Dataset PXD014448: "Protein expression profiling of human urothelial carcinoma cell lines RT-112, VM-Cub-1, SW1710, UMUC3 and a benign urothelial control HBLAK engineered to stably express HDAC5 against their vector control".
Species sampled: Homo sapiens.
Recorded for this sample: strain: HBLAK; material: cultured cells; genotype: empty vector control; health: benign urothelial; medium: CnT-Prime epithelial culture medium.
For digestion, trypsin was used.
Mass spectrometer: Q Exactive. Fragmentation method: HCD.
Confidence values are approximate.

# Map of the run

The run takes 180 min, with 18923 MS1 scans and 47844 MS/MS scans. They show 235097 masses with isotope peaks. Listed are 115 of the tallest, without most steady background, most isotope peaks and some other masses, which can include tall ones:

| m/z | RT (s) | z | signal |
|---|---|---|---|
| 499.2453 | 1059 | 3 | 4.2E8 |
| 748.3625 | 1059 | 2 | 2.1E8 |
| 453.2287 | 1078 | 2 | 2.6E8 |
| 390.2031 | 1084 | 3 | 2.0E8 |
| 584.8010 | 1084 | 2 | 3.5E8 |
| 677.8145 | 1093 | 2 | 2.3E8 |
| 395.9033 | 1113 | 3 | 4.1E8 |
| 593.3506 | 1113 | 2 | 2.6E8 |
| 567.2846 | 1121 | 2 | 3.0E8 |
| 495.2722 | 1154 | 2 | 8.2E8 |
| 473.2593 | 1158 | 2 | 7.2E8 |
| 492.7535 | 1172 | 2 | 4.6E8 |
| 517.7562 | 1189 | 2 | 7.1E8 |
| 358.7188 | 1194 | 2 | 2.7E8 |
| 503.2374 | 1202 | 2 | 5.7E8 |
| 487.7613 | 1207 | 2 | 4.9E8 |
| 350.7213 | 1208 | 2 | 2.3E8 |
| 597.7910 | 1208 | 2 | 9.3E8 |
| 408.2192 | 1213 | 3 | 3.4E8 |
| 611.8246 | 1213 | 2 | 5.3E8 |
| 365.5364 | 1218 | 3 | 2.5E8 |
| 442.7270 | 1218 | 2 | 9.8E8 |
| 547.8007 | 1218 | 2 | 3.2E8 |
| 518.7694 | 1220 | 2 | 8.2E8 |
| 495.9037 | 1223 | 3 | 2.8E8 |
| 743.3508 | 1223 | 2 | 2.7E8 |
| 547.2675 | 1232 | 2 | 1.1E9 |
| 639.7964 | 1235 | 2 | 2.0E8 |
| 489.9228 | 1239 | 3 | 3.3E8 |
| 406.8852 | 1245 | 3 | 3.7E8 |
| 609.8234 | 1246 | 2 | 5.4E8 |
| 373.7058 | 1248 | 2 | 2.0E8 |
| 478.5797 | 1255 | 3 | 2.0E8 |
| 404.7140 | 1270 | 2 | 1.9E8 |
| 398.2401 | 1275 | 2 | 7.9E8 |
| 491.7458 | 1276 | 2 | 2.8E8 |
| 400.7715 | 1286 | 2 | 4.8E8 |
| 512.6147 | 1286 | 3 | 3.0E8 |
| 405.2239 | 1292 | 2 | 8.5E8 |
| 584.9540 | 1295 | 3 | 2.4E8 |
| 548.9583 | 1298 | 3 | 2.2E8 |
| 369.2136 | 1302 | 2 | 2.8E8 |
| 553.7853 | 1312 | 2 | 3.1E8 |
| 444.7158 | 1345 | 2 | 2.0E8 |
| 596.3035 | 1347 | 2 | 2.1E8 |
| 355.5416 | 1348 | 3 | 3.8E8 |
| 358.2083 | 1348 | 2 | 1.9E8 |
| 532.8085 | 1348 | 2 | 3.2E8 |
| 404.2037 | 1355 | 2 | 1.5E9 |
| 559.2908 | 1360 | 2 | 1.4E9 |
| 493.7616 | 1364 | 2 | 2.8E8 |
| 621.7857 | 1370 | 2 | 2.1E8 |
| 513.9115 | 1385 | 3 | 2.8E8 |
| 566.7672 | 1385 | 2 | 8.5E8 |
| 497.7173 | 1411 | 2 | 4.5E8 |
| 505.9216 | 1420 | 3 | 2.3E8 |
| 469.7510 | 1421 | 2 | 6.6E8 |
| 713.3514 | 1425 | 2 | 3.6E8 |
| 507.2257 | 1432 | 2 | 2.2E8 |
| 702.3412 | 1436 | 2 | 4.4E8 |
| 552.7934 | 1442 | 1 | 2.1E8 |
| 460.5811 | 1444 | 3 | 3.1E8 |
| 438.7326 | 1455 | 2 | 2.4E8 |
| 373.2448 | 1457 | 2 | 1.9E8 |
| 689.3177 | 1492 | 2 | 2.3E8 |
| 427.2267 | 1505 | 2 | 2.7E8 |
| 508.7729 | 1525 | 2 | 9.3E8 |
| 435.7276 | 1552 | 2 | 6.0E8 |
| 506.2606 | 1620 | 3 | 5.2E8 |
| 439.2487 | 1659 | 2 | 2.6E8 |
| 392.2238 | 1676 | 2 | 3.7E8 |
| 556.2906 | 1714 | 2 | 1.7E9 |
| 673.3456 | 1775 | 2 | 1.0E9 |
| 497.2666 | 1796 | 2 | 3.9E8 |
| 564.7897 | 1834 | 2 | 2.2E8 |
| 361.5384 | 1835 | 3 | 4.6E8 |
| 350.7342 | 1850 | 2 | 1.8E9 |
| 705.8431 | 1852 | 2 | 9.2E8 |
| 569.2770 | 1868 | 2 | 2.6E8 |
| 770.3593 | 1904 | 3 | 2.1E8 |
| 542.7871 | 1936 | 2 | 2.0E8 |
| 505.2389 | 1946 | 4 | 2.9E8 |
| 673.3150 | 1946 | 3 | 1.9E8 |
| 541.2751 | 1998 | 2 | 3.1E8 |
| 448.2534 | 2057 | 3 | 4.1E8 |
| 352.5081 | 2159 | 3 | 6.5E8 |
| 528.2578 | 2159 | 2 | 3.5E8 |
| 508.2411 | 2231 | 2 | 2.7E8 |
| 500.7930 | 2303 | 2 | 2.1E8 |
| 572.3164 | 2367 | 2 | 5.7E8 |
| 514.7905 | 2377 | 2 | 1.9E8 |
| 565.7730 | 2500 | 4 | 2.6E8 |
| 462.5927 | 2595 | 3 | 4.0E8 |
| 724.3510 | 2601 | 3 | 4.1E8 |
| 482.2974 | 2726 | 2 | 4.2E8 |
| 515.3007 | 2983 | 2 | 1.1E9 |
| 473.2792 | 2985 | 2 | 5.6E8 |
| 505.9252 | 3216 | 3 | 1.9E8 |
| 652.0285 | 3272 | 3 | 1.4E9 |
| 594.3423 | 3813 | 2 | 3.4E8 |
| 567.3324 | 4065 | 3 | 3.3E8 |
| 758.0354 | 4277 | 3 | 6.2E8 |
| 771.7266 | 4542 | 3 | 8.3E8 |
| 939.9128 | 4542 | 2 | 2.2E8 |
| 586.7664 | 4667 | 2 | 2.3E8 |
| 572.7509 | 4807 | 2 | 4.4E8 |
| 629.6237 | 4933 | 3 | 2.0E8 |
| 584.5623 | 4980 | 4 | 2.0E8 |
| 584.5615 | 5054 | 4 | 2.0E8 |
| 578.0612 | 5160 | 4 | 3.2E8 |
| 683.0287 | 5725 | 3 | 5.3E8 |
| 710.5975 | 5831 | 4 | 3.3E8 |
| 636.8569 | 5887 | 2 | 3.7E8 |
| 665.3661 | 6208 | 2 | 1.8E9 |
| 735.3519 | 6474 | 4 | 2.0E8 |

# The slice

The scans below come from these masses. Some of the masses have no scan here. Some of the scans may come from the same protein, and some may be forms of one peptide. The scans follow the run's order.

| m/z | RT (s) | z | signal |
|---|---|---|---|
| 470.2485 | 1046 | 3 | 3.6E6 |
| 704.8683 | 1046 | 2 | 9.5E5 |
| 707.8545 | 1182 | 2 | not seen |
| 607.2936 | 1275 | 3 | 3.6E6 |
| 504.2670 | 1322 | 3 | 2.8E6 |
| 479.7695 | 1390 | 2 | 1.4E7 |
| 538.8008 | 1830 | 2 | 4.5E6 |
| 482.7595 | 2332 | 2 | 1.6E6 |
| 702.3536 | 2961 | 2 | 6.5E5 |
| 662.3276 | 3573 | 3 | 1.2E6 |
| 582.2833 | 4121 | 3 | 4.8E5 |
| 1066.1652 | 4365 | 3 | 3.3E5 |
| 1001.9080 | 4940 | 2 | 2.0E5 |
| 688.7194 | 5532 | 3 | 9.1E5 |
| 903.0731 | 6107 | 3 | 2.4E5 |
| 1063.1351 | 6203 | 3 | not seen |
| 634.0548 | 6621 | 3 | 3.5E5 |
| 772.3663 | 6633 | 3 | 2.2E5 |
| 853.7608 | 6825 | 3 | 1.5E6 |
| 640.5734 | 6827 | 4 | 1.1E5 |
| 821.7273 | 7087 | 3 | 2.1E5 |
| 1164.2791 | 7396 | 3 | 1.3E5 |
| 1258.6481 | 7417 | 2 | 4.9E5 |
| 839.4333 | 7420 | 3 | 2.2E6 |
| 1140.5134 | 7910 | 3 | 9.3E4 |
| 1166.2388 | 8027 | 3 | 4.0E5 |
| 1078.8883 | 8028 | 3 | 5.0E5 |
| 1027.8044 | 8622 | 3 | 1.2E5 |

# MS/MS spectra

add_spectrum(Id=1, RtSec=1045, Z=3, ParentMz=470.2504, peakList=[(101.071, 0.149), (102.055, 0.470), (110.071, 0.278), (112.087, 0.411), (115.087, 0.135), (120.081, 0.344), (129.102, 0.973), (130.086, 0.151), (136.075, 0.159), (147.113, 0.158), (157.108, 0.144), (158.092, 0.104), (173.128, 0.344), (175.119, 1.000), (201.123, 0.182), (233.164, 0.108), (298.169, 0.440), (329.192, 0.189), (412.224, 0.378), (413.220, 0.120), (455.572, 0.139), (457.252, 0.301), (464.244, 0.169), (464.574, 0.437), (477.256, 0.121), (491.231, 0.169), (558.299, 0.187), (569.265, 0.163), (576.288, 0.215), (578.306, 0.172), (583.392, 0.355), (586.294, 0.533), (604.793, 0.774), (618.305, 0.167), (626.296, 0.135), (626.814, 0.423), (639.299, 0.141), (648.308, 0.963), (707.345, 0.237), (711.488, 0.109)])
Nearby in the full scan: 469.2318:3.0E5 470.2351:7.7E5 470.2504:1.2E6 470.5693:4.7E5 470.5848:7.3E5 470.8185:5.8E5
Peak assignments:
175.119,y1 +R
298.169,y4^2 +TYR
412.224,y6^2 +VE
576.288,y9^2 +AQE
626.814,y10^2 +T
329.192,b3 +RTA
457.252,b4 +Q
586.294,b5 +E
157.108,y1-H2O
158.092,y1-NH3
477.256,y3-NH3
578.306,y4-NH3
707.345,y5-NH3
618.305,y10-NH3^2
569.265,b5-NH3
558.299,a5
464.244,precursor-H2O^3
464.574,precursor-NH3^3
101.071,imm(Q)
102.055,imm(E)
112.087,imm(R-NH3)
136.075,imm(Y)
Ranking:
#1 RTAQEVETYRR: high, 90%

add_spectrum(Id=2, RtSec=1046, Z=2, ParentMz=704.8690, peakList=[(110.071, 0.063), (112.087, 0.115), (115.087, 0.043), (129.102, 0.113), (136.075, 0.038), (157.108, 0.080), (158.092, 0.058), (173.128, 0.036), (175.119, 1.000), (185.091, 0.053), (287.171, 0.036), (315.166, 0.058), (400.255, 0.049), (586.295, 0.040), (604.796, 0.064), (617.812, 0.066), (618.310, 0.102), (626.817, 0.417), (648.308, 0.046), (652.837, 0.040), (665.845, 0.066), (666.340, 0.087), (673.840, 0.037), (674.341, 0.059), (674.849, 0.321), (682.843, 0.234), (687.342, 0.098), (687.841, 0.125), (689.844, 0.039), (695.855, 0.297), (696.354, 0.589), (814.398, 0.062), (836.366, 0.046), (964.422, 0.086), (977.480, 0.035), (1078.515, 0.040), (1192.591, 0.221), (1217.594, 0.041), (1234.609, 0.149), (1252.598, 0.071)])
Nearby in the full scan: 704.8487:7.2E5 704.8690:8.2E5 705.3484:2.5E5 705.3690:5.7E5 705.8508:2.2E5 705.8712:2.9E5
Same neutral mass as scan 1, at another charge and at about the same time. Recurring here: that scan's b5, y1 and y10^2.
Peak assignments:
175.119,y1 +R
626.817,y10^2
586.295,b5
814.398,b7 +VE
1078.515,b9 +TY
1234.609,b10 +R
617.812,b10^2
157.108,y1-H2O
158.092,y1-NH3
618.310,y10-NH3^2
1217.594,b10-NH3
695.855,precursor-H2O^2
696.354,precursor-NH3^2
112.087,imm(R-NH3)
136.075,imm(Y)
Ranking:
#1 RTAQEVETYRR: very high, 99%

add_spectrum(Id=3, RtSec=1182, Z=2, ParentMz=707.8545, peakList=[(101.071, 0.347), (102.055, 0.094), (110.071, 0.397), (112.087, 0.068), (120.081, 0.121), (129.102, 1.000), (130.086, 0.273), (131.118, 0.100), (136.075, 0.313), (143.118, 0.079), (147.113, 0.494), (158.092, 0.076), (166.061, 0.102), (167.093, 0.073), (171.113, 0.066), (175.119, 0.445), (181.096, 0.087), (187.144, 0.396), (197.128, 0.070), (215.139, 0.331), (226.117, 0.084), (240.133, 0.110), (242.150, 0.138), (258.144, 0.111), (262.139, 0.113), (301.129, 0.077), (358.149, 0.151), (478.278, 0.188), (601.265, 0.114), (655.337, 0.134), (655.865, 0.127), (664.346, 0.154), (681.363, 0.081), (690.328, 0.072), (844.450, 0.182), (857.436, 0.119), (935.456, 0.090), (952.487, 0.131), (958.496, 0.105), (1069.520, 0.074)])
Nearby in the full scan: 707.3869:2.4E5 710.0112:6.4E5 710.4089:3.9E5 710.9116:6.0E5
Peak assignments:
147.113,y1 +K
262.139,y2 +D
857.436,y9
242.150,b2 +LQ
129.102,y1-H2O
130.086,y1-NH3
101.071,imm(Q)
Ranking:
#1 LQGM(cam)APAAGADLDK: very low, 30%
#2 (cam)-LQGMAPAAGADLDK: very low, 10%
#3 anything else: low, 60%

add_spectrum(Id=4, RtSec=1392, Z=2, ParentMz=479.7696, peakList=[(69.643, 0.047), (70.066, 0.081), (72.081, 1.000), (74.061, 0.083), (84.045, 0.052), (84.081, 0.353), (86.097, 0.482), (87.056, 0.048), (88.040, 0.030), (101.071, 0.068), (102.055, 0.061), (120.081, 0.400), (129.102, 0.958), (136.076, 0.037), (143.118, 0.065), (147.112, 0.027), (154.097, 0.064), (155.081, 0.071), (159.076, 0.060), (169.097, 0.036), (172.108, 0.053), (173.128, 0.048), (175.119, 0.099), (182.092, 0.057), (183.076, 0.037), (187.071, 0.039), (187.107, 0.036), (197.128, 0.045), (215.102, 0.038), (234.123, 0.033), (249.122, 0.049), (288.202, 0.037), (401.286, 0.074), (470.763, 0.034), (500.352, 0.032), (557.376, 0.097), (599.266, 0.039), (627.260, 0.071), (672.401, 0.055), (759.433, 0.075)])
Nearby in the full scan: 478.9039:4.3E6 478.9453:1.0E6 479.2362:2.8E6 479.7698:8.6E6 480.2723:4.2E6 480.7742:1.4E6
Peak assignments:
175.119,y1 +R
288.202,y2 +I
401.286,y3 +L
500.352,y4 +V
557.376,y5 +G
672.401,y6 +N(deam)
759.433,y7 +S
182.092,b2-H2O
183.076,b2-NH3
101.071,a1
172.108,a2
470.763,precursor-H2O^2
159.076,internal AS
72.081,imm(V)
84.045,imm(Q-NH3)
86.097,imm(L/I)
Ranking:
#1 QASN(deam)GVLIR: high, 95%

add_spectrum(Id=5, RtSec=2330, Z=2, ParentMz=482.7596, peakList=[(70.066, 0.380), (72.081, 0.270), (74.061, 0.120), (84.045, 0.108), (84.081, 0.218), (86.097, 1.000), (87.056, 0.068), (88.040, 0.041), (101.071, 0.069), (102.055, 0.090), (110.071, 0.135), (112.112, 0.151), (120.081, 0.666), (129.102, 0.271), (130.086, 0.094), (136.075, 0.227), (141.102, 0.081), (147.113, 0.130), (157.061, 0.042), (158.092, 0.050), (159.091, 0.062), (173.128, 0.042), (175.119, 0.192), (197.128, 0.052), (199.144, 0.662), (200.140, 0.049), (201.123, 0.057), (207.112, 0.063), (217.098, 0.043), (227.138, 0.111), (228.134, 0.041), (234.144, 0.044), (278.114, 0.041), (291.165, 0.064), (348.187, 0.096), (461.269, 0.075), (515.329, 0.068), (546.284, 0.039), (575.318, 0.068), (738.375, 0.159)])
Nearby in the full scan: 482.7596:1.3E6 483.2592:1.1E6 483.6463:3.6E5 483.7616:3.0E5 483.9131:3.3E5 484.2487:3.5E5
Peak assignments:
175.119,y1 +R
546.284,y4 +ELE
158.092,y1-NH3
217.098,b2-H2O
207.112,a2
84.045,imm(E-H2O)
86.097,imm(L/I)
102.055,imm(E)
120.081,imm(F)
Ranking:
#1 FSALELER: low, 55%
#2 anything else: low, 45%

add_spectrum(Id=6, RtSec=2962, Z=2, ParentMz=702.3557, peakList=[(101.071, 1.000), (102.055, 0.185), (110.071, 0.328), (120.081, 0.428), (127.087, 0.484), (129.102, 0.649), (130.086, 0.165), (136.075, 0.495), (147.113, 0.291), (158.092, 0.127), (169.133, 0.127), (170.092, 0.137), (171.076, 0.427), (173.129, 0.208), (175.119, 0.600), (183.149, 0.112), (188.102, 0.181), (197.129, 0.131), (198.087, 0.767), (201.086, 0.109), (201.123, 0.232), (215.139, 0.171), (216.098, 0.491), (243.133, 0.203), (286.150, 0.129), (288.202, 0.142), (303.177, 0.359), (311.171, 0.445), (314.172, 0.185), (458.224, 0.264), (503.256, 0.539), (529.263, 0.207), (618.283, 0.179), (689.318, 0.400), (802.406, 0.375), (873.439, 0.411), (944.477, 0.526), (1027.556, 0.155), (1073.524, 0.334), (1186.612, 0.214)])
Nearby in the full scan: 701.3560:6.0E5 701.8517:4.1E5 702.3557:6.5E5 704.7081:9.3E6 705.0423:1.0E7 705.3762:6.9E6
Peak assignments: -
Ranking: not identified

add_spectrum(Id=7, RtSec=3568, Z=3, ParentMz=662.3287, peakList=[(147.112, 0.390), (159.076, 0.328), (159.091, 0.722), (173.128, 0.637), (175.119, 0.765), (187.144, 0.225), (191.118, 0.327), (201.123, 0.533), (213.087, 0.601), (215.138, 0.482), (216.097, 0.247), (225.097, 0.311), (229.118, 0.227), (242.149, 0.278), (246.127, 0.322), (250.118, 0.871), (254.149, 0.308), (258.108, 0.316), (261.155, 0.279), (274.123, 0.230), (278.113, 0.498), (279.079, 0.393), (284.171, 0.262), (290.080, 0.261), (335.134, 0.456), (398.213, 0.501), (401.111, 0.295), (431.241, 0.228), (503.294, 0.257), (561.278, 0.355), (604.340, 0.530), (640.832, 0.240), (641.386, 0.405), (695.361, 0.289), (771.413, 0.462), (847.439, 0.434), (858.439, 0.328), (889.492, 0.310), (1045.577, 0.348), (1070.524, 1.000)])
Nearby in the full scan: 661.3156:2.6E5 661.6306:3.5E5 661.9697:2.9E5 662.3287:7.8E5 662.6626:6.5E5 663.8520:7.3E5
Peak assignments:
147.112,y1 +K
261.155,y2 +N
398.213,y3 +H
561.278,y4 +Y
771.413,y6 +PL
858.439,y7 +S
1070.524,y9 +PD
159.076,b2 +AS
254.149,b3-H2O
Ranking:
#1 ASIQEC(cam)ILPDSPLYHNK: very high, 99%

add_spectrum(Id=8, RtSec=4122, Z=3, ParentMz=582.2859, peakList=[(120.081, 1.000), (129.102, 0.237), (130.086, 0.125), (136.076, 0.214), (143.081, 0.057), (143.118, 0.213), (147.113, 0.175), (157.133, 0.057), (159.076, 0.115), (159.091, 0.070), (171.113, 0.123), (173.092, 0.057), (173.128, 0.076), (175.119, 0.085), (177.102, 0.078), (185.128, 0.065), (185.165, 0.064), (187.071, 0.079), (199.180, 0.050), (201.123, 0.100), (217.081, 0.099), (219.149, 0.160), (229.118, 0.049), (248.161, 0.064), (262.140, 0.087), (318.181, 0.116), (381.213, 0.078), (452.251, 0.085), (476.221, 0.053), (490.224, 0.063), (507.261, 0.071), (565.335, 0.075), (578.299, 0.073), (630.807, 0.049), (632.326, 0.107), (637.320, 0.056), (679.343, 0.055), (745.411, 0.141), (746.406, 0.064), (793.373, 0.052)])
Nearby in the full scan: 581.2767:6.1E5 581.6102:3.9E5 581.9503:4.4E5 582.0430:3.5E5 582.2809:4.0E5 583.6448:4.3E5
Peak assignments:
147.113,y1 +K
248.161,y2 +T
507.261,y4 +C(cam)V
578.299,y5 +A
679.343,y6 +T
793.373,y7 +N
143.081,b2 +AA
129.102,y1-H2O
130.086,y1-NH3
490.224,y4-NH3
318.181,internal FGL
120.081,imm(F)
Ranking:
#1 AAFGLSEAGFNTAC(cam)VTK picked at isotope +1: high, 90%

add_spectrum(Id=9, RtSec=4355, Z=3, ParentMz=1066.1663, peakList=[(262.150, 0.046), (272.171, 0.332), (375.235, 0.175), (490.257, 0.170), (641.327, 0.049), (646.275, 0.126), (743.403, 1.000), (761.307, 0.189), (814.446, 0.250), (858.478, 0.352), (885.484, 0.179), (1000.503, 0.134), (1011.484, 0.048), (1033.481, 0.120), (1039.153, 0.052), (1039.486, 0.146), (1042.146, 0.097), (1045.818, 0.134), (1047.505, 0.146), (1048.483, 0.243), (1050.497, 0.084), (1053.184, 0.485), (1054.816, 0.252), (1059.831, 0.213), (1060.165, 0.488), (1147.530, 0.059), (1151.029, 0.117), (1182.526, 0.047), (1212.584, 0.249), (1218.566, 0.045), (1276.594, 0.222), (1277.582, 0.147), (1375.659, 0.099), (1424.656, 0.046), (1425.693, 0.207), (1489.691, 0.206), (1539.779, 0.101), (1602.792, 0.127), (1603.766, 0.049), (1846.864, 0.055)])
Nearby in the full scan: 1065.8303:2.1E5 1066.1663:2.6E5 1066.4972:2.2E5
Peak assignments:
262.150,y2 +SR
375.235,y3 +L
490.257,y4 +D
743.403,y7 +PGV
814.446,y8 +A
885.484,y9 +A
1000.503,y10 +D
1033.481,b19^2
1276.594,b11-H2O
1277.582,b11-NH3
1060.165,precursor-H2O^3
Ranking:
#1 HEEEMLALRGQTGGDVNVEMDAAPGVDLSR: high, 90%

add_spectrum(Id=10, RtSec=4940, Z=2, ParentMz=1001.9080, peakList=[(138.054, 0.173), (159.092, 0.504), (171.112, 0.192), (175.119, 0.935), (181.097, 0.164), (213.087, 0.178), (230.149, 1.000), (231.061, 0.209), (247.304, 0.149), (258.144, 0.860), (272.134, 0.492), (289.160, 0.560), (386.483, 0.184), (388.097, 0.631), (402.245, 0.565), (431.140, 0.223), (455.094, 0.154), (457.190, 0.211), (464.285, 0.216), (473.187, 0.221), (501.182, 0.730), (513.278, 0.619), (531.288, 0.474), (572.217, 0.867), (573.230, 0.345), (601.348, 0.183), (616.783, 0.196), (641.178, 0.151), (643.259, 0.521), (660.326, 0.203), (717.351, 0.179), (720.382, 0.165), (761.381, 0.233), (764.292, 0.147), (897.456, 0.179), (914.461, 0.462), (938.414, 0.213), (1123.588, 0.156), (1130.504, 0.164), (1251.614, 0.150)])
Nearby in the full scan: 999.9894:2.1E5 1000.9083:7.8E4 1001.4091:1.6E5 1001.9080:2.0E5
Peak assignments:
175.119,y1 +R
289.160,y2 +N
402.245,y3 +L
531.288,y4 +E
272.134,y2-NH3
513.278,y4-H2O
159.092,imm(W)
Ranking:
#1 EGC(cam)MGEESFQMWELNR: low, 50%
#2 anything else: low, 50%

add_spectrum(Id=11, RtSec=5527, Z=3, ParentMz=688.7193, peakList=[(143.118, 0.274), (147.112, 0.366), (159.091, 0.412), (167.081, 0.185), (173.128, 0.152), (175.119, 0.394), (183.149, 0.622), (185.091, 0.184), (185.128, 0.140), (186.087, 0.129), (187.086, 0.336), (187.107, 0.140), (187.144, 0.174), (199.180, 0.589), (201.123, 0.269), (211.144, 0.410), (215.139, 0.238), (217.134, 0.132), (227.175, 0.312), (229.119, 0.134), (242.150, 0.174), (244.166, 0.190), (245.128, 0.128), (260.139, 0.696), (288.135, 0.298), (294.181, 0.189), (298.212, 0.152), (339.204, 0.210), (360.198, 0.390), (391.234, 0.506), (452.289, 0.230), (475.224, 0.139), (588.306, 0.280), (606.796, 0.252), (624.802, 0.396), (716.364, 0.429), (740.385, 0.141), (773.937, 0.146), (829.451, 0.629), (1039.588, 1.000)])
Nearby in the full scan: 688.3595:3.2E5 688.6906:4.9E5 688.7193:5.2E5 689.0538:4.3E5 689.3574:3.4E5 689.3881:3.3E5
Peak assignments:
175.119,y1 +R
360.198,y3 +NA
475.224,y4 +D
588.306,y5 +I
716.364,y6 +Q
829.451,y7 +L
1039.588,y9 +PI
227.175,b2 +II
298.212,b3 +A
452.289,b5-H2O
199.180,a2
339.204,internal QPI
Ranking:
#1 IIAATIENAQPILQIDNAR: very high, 99%

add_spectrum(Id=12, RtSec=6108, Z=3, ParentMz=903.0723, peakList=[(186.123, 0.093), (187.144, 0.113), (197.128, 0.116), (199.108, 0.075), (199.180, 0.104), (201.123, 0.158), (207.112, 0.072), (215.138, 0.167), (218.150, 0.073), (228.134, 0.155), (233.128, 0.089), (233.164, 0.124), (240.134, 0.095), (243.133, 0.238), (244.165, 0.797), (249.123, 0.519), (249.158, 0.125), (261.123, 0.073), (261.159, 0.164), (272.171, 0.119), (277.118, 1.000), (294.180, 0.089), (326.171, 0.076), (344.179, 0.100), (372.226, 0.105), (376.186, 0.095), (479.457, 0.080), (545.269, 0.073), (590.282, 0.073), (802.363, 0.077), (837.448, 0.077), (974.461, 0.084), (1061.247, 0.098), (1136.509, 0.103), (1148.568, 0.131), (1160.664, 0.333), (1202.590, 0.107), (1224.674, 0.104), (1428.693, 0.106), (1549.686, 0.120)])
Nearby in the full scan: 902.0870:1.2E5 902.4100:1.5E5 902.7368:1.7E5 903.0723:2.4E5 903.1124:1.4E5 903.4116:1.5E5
Peak assignments:
244.165,y2 +PK
372.226,y4 +GA
277.118,b2 +FE
376.186,b3 +V
249.123,a2
Ranking:
#1 FEVLGWDYFTEQHTFSC(cam)ADGAPK picked at isotope +2: low, 60%
#2 anything else: low, 40%

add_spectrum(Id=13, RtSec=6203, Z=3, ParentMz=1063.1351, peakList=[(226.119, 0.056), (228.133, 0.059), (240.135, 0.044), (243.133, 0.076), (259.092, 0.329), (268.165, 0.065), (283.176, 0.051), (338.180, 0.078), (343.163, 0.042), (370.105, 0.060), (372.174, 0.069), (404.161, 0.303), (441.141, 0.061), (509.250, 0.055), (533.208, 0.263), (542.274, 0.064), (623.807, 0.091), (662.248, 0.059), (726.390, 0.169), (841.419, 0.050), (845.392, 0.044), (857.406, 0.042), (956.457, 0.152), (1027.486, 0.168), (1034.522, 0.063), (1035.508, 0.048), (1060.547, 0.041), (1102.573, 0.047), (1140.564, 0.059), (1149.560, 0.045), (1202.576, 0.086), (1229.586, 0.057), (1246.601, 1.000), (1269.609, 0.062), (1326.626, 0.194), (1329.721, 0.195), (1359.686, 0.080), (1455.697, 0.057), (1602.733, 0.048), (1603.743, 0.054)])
Peak assignments:
338.180,y2 +YR
243.133,y3^2 +F
542.274,y4 +G
726.390,y6 +LA
841.419,y7 +D
956.457,y8 +D
1027.486,y9 +A
1140.564,y10 +L
1269.609,y11 +E
1326.626,y12 +G
1455.697,y13 +E
1602.733,y14 +F
857.406,y15-H2O^2
240.135,b3-H2O
1603.743,y14 M+1
Ranking:
#1 GSLVKDSQYEM(ox)DSEFEGELADDLAGFYR: high, 90%

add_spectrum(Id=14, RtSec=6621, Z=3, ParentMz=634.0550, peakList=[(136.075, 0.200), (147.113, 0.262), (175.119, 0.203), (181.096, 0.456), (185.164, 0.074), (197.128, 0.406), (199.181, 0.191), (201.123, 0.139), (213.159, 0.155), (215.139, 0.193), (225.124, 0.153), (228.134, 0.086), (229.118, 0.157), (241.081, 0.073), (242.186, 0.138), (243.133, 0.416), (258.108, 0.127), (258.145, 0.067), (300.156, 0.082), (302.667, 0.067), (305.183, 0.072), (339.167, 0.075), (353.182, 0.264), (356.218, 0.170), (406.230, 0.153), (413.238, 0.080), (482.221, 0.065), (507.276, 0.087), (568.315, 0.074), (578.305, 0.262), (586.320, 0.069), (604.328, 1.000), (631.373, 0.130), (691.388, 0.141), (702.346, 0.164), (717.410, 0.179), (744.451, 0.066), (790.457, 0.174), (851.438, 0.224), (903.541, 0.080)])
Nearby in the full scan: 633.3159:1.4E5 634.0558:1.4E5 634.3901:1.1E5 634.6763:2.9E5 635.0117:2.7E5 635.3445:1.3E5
Peak assignments:
147.113,y1 +K
305.183,y3 +GT
406.230,y4 +T
507.276,y5 +T
604.328,y6 +P
302.667,y6^2
717.410,y7 +L
242.186,b2 +LK
586.320,y6-H2O
300.156,internal PTT
356.218,internal LLE
413.238,internal LPTT
Ranking:
#1 LKLVLLELNFLPTTGTK: high, 90%

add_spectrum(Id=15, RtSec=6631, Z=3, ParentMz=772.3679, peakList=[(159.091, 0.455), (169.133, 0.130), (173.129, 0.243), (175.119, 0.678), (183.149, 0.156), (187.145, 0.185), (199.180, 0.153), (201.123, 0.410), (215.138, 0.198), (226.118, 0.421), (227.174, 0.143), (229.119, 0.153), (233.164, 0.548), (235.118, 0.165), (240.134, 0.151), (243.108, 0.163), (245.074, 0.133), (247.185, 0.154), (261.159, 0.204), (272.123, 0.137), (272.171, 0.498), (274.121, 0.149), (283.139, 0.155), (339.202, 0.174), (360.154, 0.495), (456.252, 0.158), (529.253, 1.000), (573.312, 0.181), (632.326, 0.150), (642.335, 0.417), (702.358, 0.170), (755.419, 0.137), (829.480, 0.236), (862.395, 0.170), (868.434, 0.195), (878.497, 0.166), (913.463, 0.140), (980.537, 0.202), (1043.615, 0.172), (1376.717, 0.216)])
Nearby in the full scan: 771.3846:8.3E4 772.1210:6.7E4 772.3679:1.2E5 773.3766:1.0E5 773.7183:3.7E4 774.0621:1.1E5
Peak assignments:
175.119,y1 +R
529.253,y4 +PPC(cam)
642.335,y5 +L
755.419,y6 +I
980.537,y8 +PQ
226.118,internal AGP
283.139,internal GPQ
339.202,internal PQI
159.091,imm(W)
Ranking:
#1 C(cam)DSDC(cam)LWVGLAGPQILPPC(cam)R picked at isotope +1: high, 85%
#2 anything else: very low, 15%

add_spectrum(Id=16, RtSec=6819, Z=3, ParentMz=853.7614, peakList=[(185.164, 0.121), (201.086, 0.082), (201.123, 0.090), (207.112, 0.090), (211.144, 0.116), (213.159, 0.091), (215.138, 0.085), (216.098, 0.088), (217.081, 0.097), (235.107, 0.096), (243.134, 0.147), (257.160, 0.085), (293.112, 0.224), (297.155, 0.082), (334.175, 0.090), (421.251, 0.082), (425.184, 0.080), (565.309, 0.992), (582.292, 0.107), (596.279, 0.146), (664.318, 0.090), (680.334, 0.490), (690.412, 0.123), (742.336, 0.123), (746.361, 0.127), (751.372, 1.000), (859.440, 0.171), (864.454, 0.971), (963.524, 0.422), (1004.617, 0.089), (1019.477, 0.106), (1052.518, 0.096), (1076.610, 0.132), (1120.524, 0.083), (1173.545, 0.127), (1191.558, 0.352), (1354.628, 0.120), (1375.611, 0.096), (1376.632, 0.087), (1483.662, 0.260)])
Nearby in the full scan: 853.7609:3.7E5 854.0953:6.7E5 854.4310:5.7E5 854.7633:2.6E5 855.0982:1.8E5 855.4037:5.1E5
Peak assignments:
421.251,y3 +FVR
565.309,y5 +GS
680.334,y6 +D
751.372,y7 +A
864.454,y8 +L
963.524,y9 +V
1076.610,y10 +L
334.175,b3 +YGL
746.361,b6 +FQH
859.440,b7 +I
1019.477,b8 +C(cam)
1120.524,b9 +T
1191.558,b10 +A
596.279,b10^2
1354.628,b11 +Y
1483.662,b12 +E
742.336,b12^2
257.160,y2-NH3
1173.545,b10-H2O
185.164,internal LV-CO
207.112,internal AY-CO
213.159,internal LV
215.138,internal EL-CO
235.107,internal AY
243.134,internal EL
293.112,internal YE
Ranking:
#1 YGLFQHIC(cam)TAYELVLADGSFVR: very high, 99%

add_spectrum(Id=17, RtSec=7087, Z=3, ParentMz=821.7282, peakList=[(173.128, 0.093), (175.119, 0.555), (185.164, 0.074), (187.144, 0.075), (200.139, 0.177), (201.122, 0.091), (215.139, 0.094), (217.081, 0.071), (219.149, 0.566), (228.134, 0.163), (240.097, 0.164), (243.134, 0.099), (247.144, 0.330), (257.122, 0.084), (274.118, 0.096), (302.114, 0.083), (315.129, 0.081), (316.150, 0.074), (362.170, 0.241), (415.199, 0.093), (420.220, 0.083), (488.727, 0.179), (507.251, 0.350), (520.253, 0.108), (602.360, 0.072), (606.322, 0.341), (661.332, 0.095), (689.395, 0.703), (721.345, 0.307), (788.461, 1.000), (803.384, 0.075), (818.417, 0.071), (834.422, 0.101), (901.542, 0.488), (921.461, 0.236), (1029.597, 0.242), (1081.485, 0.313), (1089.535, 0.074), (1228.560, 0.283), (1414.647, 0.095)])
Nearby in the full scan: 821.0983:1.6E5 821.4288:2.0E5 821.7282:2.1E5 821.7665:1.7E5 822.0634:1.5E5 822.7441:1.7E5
Peak assignments:
175.119,y1 +R
420.220,y4 +ASS
507.251,y5 +S
606.322,y6 +V
721.345,y7 +D
834.422,y8 +L
921.461,y9 +S
1081.485,y10 +C(cam)
1228.560,y11 +F
1414.647,y12 +W
247.144,b2 +VF
803.384,b8-H2O
219.149,a2
173.128,internal SL-CO
187.144,internal TI-CO
200.139,internal IN-CO
201.122,internal SL
215.139,internal TI
217.081,internal DT
228.134,internal IN
316.150,internal SLD
Ranking:
#1 VFASSDTINIWFC(cam)SLDVSASSR picked at isotope +1: very high, 98%

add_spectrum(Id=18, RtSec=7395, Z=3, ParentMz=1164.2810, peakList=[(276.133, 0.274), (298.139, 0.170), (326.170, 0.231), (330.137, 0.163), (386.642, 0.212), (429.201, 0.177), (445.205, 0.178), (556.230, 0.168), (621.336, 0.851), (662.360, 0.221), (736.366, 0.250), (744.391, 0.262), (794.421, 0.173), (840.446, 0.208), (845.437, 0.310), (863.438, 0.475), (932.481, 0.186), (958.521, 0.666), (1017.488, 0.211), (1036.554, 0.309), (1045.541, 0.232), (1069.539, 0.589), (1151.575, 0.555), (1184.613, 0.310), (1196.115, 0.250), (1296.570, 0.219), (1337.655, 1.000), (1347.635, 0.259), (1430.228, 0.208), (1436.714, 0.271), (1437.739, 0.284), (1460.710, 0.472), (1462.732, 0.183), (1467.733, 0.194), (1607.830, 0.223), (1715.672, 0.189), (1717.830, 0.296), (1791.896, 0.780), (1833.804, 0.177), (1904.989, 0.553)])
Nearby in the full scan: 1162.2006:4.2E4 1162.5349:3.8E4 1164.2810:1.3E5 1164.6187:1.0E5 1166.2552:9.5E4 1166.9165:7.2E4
Peak assignments:
662.360,y5
1036.554,y8 +FVQ
1151.575,y9 +D
1337.655,y10 +W
1436.714,y11 +V
1791.896,y15
1904.989,y16 +I
845.437,b8
958.521,b9 +I
1045.541,b10 +S
744.391,b14^2
1717.830,y14-NH3
621.336,b12-H2O^2
330.137,internal TNN
Ranking:
#1 KQDATSTIISITNNVIGQGLVWDFVQSNWKK: high, 90%

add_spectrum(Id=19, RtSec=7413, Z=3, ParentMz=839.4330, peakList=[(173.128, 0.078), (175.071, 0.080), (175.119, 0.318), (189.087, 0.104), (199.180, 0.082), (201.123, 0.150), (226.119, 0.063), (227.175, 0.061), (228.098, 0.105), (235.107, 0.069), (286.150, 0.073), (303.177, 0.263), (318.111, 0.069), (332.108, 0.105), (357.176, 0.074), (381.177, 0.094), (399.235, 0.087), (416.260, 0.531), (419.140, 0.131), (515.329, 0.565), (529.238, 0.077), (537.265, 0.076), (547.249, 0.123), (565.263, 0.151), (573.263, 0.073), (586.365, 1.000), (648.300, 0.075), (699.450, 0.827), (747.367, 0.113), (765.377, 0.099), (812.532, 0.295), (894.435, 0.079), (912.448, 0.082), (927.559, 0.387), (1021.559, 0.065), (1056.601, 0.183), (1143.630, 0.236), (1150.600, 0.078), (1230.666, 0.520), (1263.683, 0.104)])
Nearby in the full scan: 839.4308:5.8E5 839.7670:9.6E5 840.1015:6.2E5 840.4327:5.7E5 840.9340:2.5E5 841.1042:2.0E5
Peak assignments:
175.119,y1 +R
303.177,y2 +Q
416.260,y3 +L
515.329,y4 +V
586.365,y5 +A
699.450,y6 +L
812.532,y7 +I
927.559,y8 +D
1056.601,y9 +E
1143.630,y10 +S
1230.666,y11 +S
189.087,b2 +TS
565.263,b6
765.377,b8 +SL
912.448,b9 +F
286.150,y2-NH3
399.235,y3-NH3
228.098,b3-H2O
547.249,b6-H2O
747.367,b8-H2O
894.435,b9-H2O
537.265,a6
173.128,internal SL-CO
175.071,internal SS
199.180,internal IL-CO
201.123,internal SL
227.175,internal IL
235.107,internal FS
332.108,internal SED
419.140,internal SSED
Ranking:
#1 TSGYGVSLFSSSISSEDILAVLQR: very high, 99%
Likely also present: ADMVIEAVFEDLSLK, charge 2, m/z 840.43; its peaks: b3 318.111, y9 1021.559, y10 1150.600, y11 1263.683

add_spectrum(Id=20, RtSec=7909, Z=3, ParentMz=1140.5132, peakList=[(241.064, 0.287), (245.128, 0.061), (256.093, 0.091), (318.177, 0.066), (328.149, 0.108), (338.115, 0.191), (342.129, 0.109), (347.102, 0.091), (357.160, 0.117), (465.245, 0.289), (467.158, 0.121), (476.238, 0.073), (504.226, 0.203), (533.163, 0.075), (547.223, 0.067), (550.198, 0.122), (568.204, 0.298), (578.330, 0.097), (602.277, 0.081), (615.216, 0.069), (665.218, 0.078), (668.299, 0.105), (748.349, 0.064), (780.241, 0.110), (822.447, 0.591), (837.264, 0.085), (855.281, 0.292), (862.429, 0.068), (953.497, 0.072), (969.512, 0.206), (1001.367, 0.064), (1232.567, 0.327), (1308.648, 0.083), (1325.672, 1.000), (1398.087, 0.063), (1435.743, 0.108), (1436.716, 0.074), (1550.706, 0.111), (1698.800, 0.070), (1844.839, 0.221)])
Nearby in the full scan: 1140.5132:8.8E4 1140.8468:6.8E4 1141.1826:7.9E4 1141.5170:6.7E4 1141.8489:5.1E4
Peak assignments:
668.299,y6
1232.567,y12
1550.706,y16
1844.839,y18 +FF
347.102,b3 +GC(cam)E
533.163,b5 +AD
Ranking:
#1 GC(cam)EADITPEDLFNIFFGGGFPSGSVHSFSN(deam)GR: low, 45%
#2 anything else: low, 55%

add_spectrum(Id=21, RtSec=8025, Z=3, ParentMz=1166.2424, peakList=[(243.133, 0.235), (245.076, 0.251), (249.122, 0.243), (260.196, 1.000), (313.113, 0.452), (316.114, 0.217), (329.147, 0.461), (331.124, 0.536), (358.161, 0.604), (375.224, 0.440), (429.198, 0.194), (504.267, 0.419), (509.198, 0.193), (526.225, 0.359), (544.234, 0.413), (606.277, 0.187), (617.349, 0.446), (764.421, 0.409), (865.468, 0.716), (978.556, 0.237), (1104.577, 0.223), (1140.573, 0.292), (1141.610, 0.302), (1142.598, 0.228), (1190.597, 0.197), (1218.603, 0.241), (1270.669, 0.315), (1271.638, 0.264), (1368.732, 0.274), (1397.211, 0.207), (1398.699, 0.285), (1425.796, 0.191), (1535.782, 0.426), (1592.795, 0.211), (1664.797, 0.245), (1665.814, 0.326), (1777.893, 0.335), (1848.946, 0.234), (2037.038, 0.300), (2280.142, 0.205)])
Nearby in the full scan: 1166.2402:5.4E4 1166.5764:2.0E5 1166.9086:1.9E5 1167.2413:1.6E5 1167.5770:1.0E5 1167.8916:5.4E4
Peak assignments: -
Ranking: no confident match

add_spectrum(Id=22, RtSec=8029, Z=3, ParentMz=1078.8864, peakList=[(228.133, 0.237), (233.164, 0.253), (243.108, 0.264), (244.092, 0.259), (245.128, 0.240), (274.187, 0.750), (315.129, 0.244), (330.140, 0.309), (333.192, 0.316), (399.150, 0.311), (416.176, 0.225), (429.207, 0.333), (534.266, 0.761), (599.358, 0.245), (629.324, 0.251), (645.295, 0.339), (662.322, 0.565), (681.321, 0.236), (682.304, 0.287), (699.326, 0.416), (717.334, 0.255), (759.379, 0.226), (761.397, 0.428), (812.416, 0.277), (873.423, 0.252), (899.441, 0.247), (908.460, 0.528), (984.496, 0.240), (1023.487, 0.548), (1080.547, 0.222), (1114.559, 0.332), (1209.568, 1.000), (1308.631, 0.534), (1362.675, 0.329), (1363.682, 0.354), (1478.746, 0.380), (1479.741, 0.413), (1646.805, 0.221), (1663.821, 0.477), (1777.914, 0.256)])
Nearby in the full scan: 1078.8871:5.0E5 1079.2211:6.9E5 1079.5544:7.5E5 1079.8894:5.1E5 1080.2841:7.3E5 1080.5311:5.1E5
Peak assignments:
333.192,y2 +WK
534.266,y4 +SN
662.322,y5 +Q
761.397,y6 +V
908.460,y7 +F
1023.487,y8 +D
1209.568,y9 +W
1308.631,y10 +V
1478.746,y12 +GL
1663.821,y14 +GQ
244.092,b2 +QD
315.129,b3 +A
416.176,b4 +T
717.334,b7 +STI
645.295,y5-NH3
1646.805,y14-NH3
399.150,b4-NH3
699.326,b7-H2O
812.416,b8-H2O
899.441,b9-H2O
1114.559,b11-NH3
228.133,internal VQ
243.108,internal GQG
330.140,internal TNN
429.207,internal TNNV
1479.741,y12 M+1
Ranking:
#1 QDATSTIISITNNVIGQGLVWDFVQSNWK: very high, 99%

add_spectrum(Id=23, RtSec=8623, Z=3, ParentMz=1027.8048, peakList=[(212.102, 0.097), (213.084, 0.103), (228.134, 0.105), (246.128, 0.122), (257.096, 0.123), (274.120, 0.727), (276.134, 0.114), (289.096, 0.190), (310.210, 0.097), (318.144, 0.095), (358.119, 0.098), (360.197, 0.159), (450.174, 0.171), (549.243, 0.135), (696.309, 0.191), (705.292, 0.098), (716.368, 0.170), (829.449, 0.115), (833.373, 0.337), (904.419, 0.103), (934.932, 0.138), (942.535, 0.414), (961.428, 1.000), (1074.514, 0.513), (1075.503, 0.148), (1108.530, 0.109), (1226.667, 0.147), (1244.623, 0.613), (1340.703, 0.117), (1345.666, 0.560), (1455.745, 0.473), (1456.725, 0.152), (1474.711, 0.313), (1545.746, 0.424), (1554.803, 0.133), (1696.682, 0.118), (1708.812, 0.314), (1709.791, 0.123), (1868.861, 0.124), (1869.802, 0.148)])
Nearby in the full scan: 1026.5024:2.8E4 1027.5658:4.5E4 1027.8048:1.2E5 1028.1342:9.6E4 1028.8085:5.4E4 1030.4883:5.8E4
Peak assignments: -
Ranking: none found
Part of the spectrum fits: LC(cam)QSFQTFSIC(cam)YAETGLLGAHFVC(cam)DR, charge 3, m/z 1027.47; its peaks: b2 274.120, y3 450.174, y4 549.243, y5 696.309, y6 833.373, y8 961.428, y9 1074.514, y11 1244.623, y12 1345.666, y13 1474.711, y14 1545.746, y15 1708.812

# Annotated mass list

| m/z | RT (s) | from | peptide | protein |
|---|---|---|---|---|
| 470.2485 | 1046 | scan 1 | RTAQEVETYRR | DDX5 |
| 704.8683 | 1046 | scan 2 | RTAQEVETYRR | DDX5 |
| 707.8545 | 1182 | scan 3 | LQGM(cam)APAAGADLDK (only a guess) | COL17A1, if the peptide is right |
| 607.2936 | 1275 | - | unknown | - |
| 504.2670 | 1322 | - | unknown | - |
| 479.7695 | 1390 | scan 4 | QASN(deam)GVLIR | ANPEP |
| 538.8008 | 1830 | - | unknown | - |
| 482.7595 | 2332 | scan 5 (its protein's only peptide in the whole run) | FSALELER (uncertain) | CHPF2, if the peptide is right (rests on one peptide) |
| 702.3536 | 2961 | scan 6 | unknown | - |
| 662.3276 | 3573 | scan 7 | ASIQEC(cam)ILPDSPLYHNK | SMPD4 |
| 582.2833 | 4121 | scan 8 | AAFGLSEAGFNTAC(cam)VTK picked at isotope +1 | SDHA |
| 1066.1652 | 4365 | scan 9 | HEEEMLALRGQTGGDVNVEMDAAPGVDLSR | KRT16 (or a close relative), a contaminant |
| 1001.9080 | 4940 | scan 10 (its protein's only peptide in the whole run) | EGC(cam)MGEESFQMWELNR (uncertain) | NES, if the peptide is right (rests on one peptide) |
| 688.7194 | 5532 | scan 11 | IIAATIENAQPILQIDNAR | KRT16 (or a close relative), a contaminant |
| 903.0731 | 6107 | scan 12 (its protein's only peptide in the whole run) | FEVLGWDYFTEQHTFSC(cam)ADGAPK picked at isotope +2 (uncertain) | CHPF2, if the peptide is right (rests on one peptide) |
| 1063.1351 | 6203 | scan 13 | GSLVKDSQYEM(ox)DSEFEGELADDLAGFYR | ANPEP |
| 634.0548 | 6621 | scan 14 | LKLVLLELNFLPTTGTK | PSMD8 |
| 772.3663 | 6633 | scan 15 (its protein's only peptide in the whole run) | C(cam)DSDC(cam)LWVGLAGPQILPPC(cam)R picked at isotope +1 | DDB2 (rests on one peptide) |
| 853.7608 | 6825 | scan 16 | YGLFQHIC(cam)TAYELVLADGSFVR | DHCR24 |
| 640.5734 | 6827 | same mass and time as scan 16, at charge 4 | YGLFQHIC(cam)TAYELVLADGSFVR | DHCR24 |
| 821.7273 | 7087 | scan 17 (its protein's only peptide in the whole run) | VFASSDTINIWFC(cam)SLDVSASSR picked at isotope +1 | DDB2 (rests on one peptide) |
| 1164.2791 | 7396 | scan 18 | KQDATSTIISITNNVIGQGLVWDFVQSNWKK | ANPEP |
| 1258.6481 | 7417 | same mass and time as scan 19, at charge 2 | TSGYGVSLFSSSISSEDILAVLQR | COL17A1 |
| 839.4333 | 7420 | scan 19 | TSGYGVSLFSSSISSEDILAVLQR | COL17A1 |
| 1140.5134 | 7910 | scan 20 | GC(cam)EADITPEDLFNIFFGGGFPSGSVHSFSN(deam)GR (only a guess) | DNAJB14, if the peptide is right |
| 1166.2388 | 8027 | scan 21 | unknown | - |
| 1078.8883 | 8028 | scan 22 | QDATSTIISITNNVIGQGLVWDFVQSNWK | ANPEP |
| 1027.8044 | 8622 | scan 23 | unknown | - |

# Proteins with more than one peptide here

- Scans 4, 13, 18 and 22: 4 peptides of Aminopeptidase N (ANPEP, P15144). These scans cover residues 168-195, 293-301 and 856-886 of its 967 residues.
- Scans 9 and 11: 2 peptides of Keratin, type I cytoskeletal 16 (KRT16, P08779), a common contaminant. These scans cover residues 178-196 and 255-284 of its 473 residues.
- Scans 15 and 17: 2 peptides of DNA damage-binding protein 2 (DDB2, Q92466). These scans cover residues 48-67 and 193-214 of its 427 residues.